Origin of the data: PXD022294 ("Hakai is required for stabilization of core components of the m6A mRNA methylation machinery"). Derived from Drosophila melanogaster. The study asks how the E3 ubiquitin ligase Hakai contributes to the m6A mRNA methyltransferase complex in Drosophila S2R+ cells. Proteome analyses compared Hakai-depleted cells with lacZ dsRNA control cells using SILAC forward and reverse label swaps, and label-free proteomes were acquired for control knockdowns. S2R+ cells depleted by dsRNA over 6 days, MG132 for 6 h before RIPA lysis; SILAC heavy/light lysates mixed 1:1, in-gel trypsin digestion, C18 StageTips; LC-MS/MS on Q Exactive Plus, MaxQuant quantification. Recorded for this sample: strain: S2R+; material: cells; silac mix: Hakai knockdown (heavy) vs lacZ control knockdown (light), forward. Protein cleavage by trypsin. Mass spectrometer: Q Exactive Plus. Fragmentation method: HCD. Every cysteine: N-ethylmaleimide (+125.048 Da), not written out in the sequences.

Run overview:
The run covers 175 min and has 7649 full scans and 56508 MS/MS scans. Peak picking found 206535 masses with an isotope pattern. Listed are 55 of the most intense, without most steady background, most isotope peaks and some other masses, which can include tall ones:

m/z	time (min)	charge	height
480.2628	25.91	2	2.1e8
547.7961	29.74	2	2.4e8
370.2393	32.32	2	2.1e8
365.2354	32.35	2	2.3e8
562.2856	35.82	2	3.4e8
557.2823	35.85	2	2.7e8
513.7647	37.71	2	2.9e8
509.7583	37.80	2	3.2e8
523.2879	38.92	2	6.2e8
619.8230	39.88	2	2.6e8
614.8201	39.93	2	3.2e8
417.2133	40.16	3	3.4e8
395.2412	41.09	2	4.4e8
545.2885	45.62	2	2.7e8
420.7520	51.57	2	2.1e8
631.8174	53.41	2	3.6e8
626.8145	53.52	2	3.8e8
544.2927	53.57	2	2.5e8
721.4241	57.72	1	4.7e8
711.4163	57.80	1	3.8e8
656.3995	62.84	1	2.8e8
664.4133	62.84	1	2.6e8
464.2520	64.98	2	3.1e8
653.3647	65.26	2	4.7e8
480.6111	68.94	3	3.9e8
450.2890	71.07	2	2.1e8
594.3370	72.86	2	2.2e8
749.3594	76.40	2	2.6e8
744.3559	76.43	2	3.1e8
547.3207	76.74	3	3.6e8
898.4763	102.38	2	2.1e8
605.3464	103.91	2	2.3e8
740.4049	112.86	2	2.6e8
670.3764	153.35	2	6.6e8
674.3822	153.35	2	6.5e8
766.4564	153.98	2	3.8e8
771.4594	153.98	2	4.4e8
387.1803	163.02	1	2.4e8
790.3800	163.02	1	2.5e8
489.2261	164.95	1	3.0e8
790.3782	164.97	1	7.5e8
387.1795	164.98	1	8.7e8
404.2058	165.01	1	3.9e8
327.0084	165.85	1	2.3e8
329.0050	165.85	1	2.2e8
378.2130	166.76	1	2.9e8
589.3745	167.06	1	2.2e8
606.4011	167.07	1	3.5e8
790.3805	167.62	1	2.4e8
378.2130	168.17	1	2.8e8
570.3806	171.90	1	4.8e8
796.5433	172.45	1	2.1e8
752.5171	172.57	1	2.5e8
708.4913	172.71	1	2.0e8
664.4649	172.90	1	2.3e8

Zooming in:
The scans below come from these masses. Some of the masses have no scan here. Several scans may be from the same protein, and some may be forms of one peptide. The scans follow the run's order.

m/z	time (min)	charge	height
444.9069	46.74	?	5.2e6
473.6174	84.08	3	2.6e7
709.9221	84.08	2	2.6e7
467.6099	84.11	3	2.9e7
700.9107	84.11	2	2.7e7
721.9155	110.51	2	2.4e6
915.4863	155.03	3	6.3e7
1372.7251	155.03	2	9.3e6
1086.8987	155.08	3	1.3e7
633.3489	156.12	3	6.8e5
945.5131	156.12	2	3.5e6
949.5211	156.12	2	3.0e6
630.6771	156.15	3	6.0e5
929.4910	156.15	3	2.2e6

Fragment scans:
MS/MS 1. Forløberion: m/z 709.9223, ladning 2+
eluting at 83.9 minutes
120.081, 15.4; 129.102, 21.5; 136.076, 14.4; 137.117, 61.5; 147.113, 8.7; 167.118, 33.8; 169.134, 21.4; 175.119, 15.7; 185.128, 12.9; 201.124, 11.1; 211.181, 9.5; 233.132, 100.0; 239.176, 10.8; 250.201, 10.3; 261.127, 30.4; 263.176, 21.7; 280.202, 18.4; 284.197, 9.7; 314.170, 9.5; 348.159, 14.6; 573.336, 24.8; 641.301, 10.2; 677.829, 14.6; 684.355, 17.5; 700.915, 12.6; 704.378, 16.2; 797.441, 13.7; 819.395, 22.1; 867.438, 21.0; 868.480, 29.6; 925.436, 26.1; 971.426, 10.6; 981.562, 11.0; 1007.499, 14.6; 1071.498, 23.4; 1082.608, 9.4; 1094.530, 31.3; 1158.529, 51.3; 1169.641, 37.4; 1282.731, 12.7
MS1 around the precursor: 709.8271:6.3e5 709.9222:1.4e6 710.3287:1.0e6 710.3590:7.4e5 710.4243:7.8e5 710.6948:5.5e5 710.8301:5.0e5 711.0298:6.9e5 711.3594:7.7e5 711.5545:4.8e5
Fragment assignments: [(185.128, "y1"), (314.170, "y2"), (684.355, "y6"), (797.441, "y7"), (868.480, "y8"), (981.562, "y9"), (1082.608, "y10"), (1169.641, "y11"), (1282.731, "y12"), (250.201, "b2"), (167.118, "y1-H2O"), (700.915, "precursor-H2O²⁺")]
Top candidate: K[+8.0142]LSTIALALGEER[+10.0083]
Probability: 99%

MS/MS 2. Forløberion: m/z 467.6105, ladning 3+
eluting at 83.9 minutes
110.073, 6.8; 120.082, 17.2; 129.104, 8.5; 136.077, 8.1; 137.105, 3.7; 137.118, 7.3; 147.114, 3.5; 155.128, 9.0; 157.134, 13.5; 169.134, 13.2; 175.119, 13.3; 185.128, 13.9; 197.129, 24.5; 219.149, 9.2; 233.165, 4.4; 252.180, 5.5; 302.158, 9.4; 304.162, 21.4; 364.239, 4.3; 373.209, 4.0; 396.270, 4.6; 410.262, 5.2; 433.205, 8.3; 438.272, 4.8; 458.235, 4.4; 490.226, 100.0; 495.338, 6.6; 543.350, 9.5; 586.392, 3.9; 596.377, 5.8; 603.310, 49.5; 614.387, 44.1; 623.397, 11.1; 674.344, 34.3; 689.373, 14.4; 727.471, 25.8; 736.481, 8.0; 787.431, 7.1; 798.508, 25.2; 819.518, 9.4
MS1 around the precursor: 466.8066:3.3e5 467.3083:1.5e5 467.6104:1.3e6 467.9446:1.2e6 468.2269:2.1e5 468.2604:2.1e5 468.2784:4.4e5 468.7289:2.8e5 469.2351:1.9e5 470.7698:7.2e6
Fragment assignments: [(175.119, "y1"), (304.162, "y2"), (433.205, "y3"), (490.226, "y4"), (603.310, "y5"), (302.158, "y5²⁺"), (674.344, "y6"), (787.431, "y7"), (543.350, "b5"), (614.387, "b6"), (727.471, "b7"), (364.239, "b7²⁺"), (798.508, "b8"), (596.377, "b6-H2O"), (586.392, "a6"), (157.134, "internal IA-CO"), (185.128, "internal IA"), (373.209, "internal STIA")]
Top candidate: KLSTIALALGEER
Probability: 99%

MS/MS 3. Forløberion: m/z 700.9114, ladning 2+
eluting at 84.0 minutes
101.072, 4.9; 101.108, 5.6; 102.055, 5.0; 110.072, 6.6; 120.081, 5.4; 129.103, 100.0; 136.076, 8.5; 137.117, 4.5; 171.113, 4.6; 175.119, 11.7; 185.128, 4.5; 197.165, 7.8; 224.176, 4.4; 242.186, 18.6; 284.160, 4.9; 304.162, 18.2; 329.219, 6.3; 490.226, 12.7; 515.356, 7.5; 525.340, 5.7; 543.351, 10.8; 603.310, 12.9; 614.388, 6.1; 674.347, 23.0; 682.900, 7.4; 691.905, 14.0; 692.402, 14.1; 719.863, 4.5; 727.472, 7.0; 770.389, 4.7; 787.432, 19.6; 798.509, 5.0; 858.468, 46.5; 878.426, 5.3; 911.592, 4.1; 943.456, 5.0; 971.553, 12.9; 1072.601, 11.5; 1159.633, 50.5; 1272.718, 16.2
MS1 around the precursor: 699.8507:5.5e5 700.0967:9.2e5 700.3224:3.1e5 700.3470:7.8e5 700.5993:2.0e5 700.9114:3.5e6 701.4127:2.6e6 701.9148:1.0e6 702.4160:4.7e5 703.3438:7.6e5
The same neutral mass as scan 2, in a different charge state and at about the same time. Recurring here: that scan's b7, b8, y1, y2, y4, y5, y6 and y7.
Fragment assignments: [(175.119, "y1"), (304.162, "y2"), (490.226, "y4"), (603.310, "y5"), (674.347, "y6"), (787.432, "y7"), (858.468, "y8"), (971.553, "y9"), (1072.601, "y10"), (1159.633, "y11"), (1272.718, "y12"), (242.186, "b2"), (329.219, "b3"), (543.351, "b5"), (614.388, "b6"), (727.472, "b7"), (798.509, "b8"), (911.592, "b9"), (224.176, "b2-H2O"), (525.340, "b5-H2O"), (101.108, "a1"), (515.356, "a5"), (691.905, "precursor-H2O²⁺"), (692.402, "precursor-NH3²⁺"), (171.113, "internal LG"), (185.128, "internal IA"), (102.055, "imm(E)")]
Top candidate: KLSTIALALGEER
Probability: 99%

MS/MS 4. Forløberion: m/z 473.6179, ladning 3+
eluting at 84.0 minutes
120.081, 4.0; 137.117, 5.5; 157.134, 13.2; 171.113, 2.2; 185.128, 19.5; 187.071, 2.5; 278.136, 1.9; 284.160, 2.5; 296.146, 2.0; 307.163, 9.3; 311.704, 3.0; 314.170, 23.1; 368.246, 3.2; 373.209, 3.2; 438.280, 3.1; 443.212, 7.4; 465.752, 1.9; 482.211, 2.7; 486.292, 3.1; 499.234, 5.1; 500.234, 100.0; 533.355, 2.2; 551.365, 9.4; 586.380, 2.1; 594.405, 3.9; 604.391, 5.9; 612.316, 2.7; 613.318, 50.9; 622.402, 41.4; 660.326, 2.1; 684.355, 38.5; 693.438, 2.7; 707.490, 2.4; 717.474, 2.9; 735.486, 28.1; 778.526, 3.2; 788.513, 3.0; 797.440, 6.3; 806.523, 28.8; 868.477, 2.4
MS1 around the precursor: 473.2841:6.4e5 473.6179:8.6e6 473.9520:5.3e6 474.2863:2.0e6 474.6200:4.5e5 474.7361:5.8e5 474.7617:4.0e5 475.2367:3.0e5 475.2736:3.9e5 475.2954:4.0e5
The same neutral mass as scan 1, at another charge and at about the same time. Recurring here: scan 1's y1, y2, y6, y7 and y8.
Fragment assignments: [(185.128, "y1"), (314.170, "y2"), (443.212, "y3"), (500.234, "y4"), (613.318, "y5"), (307.163, "y5²⁺"), (684.355, "y6"), (797.440, "y7"), (868.477, "y8"), (438.280, "b4"), (551.365, "b5"), (622.402, "b6"), (311.704, "b6²⁺"), (735.486, "b7"), (368.246, "b7²⁺"), (806.523, "b8"), (533.355, "b5-H2O"), (604.391, "b6-H2O"), (717.474, "b7-H2O"), (788.513, "b8-H2O"), (594.405, "a6"), (707.490, "a7"), (778.526, "a8"), (171.113, "internal LG"), (187.071, "internal GE"), (373.209, "internal STIA")]
Top candidate: K[+8.0142]LSTIALALGEER[+10.0083]
Probability: 99%

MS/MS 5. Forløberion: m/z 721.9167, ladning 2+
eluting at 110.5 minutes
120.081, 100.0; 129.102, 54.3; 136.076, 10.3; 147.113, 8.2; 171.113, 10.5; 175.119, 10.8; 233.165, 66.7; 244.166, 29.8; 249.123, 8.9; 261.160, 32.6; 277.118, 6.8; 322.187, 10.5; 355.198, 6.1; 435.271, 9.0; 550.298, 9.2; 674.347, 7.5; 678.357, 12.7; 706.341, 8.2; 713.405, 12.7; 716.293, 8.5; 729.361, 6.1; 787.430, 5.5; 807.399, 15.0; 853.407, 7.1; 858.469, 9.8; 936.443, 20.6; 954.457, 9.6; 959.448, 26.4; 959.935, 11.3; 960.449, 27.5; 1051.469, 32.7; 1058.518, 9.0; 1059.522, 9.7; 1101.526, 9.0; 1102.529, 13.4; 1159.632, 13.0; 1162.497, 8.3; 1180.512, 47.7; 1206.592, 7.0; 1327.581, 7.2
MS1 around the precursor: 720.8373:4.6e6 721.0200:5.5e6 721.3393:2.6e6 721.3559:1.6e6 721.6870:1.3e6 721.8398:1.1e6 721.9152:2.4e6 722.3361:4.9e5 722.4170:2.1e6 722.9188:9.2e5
Fragment assignments: no ion series assigned
Top candidate: not identified

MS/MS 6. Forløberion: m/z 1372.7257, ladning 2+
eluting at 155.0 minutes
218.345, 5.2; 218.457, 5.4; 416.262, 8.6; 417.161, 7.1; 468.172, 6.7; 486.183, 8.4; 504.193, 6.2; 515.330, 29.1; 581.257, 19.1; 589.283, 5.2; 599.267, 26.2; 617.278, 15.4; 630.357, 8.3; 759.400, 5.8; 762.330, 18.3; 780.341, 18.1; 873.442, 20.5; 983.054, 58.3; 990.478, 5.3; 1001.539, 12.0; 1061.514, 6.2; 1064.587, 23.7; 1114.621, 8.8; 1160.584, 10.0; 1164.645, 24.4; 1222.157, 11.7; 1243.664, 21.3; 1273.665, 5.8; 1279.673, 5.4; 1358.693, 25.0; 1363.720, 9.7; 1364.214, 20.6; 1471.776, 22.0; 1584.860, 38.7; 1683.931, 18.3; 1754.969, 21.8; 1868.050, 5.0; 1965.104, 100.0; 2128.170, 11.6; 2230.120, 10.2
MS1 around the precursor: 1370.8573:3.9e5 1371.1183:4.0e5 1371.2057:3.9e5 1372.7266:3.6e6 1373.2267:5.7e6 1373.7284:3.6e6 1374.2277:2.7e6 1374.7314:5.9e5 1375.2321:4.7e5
Fragment assignments: [(416.262, "y3"), (515.330, "y4"), (630.357, "y5"), (759.400, "y6"), (873.442, "y7"), (1001.539, "y8"), (1114.621, "y9"), (1243.664, "y10"), (1358.693, "y11"), (1471.776, "y12"), (1584.860, "y13"), (1683.931, "y14"), (1754.969, "y15"), (1868.050, "y16"), (1965.104, "y17"), (983.054, "y17²⁺"), (2128.170, "y18"), (1064.587, "y18²⁺"), (1164.645, "y20²⁺"), (1222.157, "y21²⁺"), (1279.673, "y22²⁺"), (417.161, "b4"), (504.193, "b5"), (617.278, "b6"), (780.341, "b7"), (990.478, "b9"), (1061.514, "b10"), (1160.584, "b11"), (1273.665, "b12"), (2230.120, "b20"), (486.183, "b5-H2O"), (599.267, "b6-H2O"), (762.330, "b7-H2O"), (589.283, "a6"), (1363.720, "precursor-H2O²⁺"), (1364.214, "precursor-NH3²⁺")]
Top candidate: SVDDSLYPIAVLIDELKNEDVQLR
Probability: 99%

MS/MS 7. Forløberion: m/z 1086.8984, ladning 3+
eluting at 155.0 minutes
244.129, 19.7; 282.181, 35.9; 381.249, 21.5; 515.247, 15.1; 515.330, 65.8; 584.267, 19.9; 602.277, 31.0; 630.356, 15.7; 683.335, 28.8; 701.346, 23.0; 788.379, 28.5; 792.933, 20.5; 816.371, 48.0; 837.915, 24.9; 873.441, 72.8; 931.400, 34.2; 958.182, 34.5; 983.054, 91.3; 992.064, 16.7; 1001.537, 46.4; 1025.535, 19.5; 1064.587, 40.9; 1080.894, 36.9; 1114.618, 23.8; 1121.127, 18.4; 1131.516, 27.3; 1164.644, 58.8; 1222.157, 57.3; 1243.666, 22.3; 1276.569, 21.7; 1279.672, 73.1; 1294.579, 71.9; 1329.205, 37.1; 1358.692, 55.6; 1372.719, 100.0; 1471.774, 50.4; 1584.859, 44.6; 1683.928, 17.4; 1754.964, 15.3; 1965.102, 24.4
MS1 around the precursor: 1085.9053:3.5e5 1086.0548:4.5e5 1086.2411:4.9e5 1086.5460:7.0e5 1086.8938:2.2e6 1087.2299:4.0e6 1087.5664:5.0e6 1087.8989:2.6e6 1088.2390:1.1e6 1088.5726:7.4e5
Against scan 6, this peptide measures about 514.24 Da heavier. The peaks in common include scan 6's y14, y15, y17, y17²⁺, y18²⁺, y20²⁺, y21²⁺ and y22²⁺. Shifted by that mass: that scan's b4 to 931.400 (b9 here), b6 to 1131.516 (b11 here), b7 to 1294.579 (b12 here).
Fragment assignments: [(515.330, "y4"), (630.356, "y5"), (873.441, "y7"), (1001.537, "y8"), (1114.618, "y9"), (1243.666, "y10"), (1358.692, "y11"), (1471.774, "y12"), (1584.859, "y13"), (792.933, "y13²⁺"), (1683.928, "y14"), (1754.964, "y15"), (1965.102, "y17"), (983.054, "y17²⁺"), (1064.587, "y18²⁺"), (1121.127, "y19²⁺"), (1164.644, "y20²⁺"), (1222.157, "y21²⁺"), (1279.672, "y22²⁺"), (1329.205, "y23²⁺"), (1372.719, "y24²⁺"), (1025.535, "y27³⁺"), (515.247, "b5"), (602.277, "b6"), (701.346, "b7"), (816.371, "b8"), (931.400, "b9"), (1131.516, "b11"), (1294.579, "b12"), (788.379, "b15²⁺"), (837.915, "b16²⁺"), (584.267, "b6-H2O"), (683.335, "b7-H2O"), (1276.569, "b12-H2O"), (244.129, "a3"), (1080.894, "precursor-H2O³⁺"), (282.181, "internal PIA"), (381.249, "internal PIAV")]
Top candidate: [+42.0106]-AASDKSVDDSLYPIAVLIDELKNEDVQLR
Probability: 99%

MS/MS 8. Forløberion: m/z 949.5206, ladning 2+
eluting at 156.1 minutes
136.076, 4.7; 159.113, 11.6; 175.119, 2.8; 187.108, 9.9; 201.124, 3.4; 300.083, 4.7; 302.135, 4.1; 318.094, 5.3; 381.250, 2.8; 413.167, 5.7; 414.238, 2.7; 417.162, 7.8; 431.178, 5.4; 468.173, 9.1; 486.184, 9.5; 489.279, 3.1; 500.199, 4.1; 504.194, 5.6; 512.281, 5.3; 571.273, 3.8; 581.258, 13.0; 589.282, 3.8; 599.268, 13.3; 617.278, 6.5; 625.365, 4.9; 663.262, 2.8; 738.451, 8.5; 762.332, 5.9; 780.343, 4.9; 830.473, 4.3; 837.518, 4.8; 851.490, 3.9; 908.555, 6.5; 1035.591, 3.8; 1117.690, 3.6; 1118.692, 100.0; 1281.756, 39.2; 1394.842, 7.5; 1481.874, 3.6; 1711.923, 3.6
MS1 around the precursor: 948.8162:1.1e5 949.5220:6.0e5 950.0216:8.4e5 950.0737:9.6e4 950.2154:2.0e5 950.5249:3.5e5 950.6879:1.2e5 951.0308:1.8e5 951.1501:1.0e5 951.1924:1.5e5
Relative to scan 6, this peptide measures about 846.41 Da lighter. Shared peaks include that scan's b4, b5, b6 and b7. Shifted by that mass: that scan's y11 to 512.281 (y4 here), y12 to 625.365 (y5 here), y13 to 738.451 (y6 here), y14 to 837.518 (y7 here), y15 to 908.555 (y8 here).
Fragment assignments: [(512.281, "y4"), (625.365, "y5"), (738.451, "y6"), (837.518, "y7"), (908.555, "y8"), (1118.692, "y10"), (1281.756, "y11"), (1394.842, "y12"), (1481.874, "y13"), (1711.923, "y15"), (187.108, "b2"), (302.135, "b3"), (417.162, "b4"), (504.194, "b5"), (617.278, "b6"), (780.343, "b7"), (486.184, "b5-H2O"), (599.268, "b6-H2O"), (762.332, "b7-H2O"), (159.113, "a2"), (589.282, "a6"), (201.124, "internal SL"), (300.083, "internal DDS-H2O"), (318.094, "internal DDS"), (381.250, "internal PIAV"), (431.178, "internal DDSL"), (136.076, "imm(Y)")]
Top candidate: SVDDSLYPIAVLIDELK[+8.0142]
Probability: 99%

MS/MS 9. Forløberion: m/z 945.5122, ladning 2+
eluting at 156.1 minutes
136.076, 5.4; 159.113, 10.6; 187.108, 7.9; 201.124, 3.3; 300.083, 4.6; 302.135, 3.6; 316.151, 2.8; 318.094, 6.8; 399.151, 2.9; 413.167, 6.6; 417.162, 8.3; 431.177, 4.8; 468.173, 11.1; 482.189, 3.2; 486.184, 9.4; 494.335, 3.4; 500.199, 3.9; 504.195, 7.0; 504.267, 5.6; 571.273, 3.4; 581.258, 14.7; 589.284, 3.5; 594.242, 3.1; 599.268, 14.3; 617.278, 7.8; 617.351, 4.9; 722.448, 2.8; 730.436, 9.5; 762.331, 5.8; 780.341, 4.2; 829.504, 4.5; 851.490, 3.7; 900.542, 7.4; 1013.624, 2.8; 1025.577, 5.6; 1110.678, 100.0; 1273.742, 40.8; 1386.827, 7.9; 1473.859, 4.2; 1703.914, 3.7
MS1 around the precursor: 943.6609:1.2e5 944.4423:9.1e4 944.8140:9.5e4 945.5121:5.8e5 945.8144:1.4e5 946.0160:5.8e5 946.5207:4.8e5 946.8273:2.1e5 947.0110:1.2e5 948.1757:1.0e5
Against scan 8, this peptide measures about 8.02 Da lighter. Recurring here: that scan's b2, b3, b4, b5, b6 and b7. Shifted by that mass: scan 8's y4 to 504.267, y5 to 617.351, y6 to 730.436, y7 to 829.504, y8 to 900.542.
Fragment assignments: [(504.267, "y4"), (617.351, "y5"), (730.436, "y6"), (829.504, "y7"), (900.542, "y8"), (1013.624, "y9"), (1110.678, "y10"), (1273.742, "y11"), (1386.827, "y12"), (1473.859, "y13"), (1703.914, "y15"), (187.108, "b2"), (302.135, "b3"), (417.162, "b4"), (504.195, "b5"), (617.278, "b6"), (780.341, "b7"), (399.151, "b4-H2O"), (486.184, "b5-H2O"), (599.268, "b6-H2O"), (762.331, "b7-H2O"), (159.113, "a2"), (589.284, "a6"), (201.124, "internal SL"), (300.083, "internal DDS-H2O"), (316.151, "internal DSL"), (318.094, "internal DDS"), (431.177, "internal DDSL"), (494.335, "internal PIAVL"), (136.076, "imm(Y)")]
Top candidate: SVDDSLYPIAVLIDELK
Probability: 99%

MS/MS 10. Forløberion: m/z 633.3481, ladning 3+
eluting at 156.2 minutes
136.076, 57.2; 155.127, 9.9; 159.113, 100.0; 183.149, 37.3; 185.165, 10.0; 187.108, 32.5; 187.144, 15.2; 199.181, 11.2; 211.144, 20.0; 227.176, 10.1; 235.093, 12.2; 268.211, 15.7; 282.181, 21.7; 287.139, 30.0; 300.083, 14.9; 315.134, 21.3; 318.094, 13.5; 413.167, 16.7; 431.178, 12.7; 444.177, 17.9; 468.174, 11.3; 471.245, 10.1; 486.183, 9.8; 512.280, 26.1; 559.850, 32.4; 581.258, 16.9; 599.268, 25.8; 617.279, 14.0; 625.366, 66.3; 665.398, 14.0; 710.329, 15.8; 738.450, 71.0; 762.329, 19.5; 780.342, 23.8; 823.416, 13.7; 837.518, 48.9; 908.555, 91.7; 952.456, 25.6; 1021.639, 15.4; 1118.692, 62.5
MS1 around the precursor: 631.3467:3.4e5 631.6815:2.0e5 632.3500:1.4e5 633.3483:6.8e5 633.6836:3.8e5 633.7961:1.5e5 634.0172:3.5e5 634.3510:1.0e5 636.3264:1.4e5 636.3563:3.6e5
Same neutral mass as scan 8, at another charge and at about the same time. Recurring here: scan 8's b6, b7, y4, y5, y6, y7, y8 and y10.
Fragment assignments: [(155.127, "y1"), (268.211, "y2"), (512.280, "y4"), (625.366, "y5"), (738.450, "y6"), (837.518, "y7"), (908.555, "y8"), (1021.639, "y9"), (1118.692, "y10"), (559.850, "y10²⁺"), (187.108, "b2"), (617.279, "b6"), (780.342, "b7"), (486.183, "b5-H2O"), (599.268, "b6-H2O"), (762.329, "b7-H2O"), (159.113, "a2"), (183.149, "internal PI-CO"), (199.181, "internal LI-CO"), (211.144, "internal PI"), (227.176, "internal LI"), (282.181, "internal PIA"), (300.083, "internal DDS-H2O"), (318.094, "internal DDS"), (431.178, "internal DDSL"), (471.245, "internal LIDE"), (136.076, "imm(Y)")]
Top candidate: SVDDSLYPIAVLIDELK[+8.0142]
Probability: 99%

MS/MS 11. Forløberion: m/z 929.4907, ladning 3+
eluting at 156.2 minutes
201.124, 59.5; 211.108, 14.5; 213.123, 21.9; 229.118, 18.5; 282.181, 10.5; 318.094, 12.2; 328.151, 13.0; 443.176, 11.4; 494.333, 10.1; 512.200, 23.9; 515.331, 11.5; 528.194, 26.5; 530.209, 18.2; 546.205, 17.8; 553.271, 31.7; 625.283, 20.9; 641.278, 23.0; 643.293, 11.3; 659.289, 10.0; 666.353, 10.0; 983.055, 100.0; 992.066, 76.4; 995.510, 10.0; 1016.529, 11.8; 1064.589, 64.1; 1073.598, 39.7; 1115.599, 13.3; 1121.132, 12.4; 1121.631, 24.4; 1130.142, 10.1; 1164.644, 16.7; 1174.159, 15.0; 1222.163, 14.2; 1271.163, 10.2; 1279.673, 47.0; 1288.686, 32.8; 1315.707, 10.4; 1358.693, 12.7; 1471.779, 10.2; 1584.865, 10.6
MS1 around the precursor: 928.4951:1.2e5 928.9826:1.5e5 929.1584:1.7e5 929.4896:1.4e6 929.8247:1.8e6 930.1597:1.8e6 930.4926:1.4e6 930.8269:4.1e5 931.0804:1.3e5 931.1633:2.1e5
Fragment assignments: [(515.331, "y4"), (1358.693, "y11"), (1471.779, "y12"), (1584.865, "y13"), (983.055, "y17²⁺"), (1064.589, "y18²⁺"), (1121.132, "y19²⁺"), (1164.644, "y20²⁺"), (1222.163, "y21²⁺"), (1279.673, "y22²⁺"), (229.118, "b2"), (546.205, "b5"), (659.289, "b6"), (1271.163, "y22-NH3²⁺"), (211.108, "b2-H2O"), (528.194, "b5-H2O"), (641.278, "b6-H2O"), (201.124, "a2"), (282.181, "internal PIA"), (318.094, "internal DDS"), (494.333, "internal PIAVL"), (1121.631, "y19²⁺ M+1")]
Top candidate: [+42.0106]-SVDDSLYPIAVLIDELKNEDVQLR
Probability: 35%

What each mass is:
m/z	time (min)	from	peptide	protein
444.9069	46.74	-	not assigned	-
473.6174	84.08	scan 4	K[+8.0142]LSTIALALGEER[+10.0083]	Pp2A-29B
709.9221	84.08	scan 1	K[+8.0142]LSTIALALGEER[+10.0083]	Pp2A-29B
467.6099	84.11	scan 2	KLSTIALALGEER	Pp2A-29B
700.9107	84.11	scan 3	KLSTIALALGEER	Pp2A-29B
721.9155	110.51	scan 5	not assigned	-
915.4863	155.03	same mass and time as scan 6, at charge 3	SVDDSLYPIAVLIDELKNEDVQLR	Pp2A-29B
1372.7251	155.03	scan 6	SVDDSLYPIAVLIDELKNEDVQLR	Pp2A-29B
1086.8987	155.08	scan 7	[+42.0106]-AASDKSVDDSLYPIAVLIDELKNEDVQLR	Pp2A-29B
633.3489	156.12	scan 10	SVDDSLYPIAVLIDELK[+8.0142]	Pp2A-29B
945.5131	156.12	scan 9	SVDDSLYPIAVLIDELK	Pp2A-29B
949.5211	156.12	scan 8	SVDDSLYPIAVLIDELK[+8.0142]	Pp2A-29B
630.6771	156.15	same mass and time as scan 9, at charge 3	SVDDSLYPIAVLIDELK	Pp2A-29B
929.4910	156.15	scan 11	[+42.0106]-SVDDSLYPIAVLIDELKNEDVQLR (only a guess)	Pp2A-29B, if the peptide is right

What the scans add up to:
- Scans 1, 2, 3, 4, 6, 7, 8, 9 and 10: 4 peptides of Serine/threonine-protein phosphatase PP2A 65 kDa regulatory subunit (Pp2A-29B, P36179). These scans cover residues 2-30 and 36-48 of its 591 residues. Scan 11 may belong here too.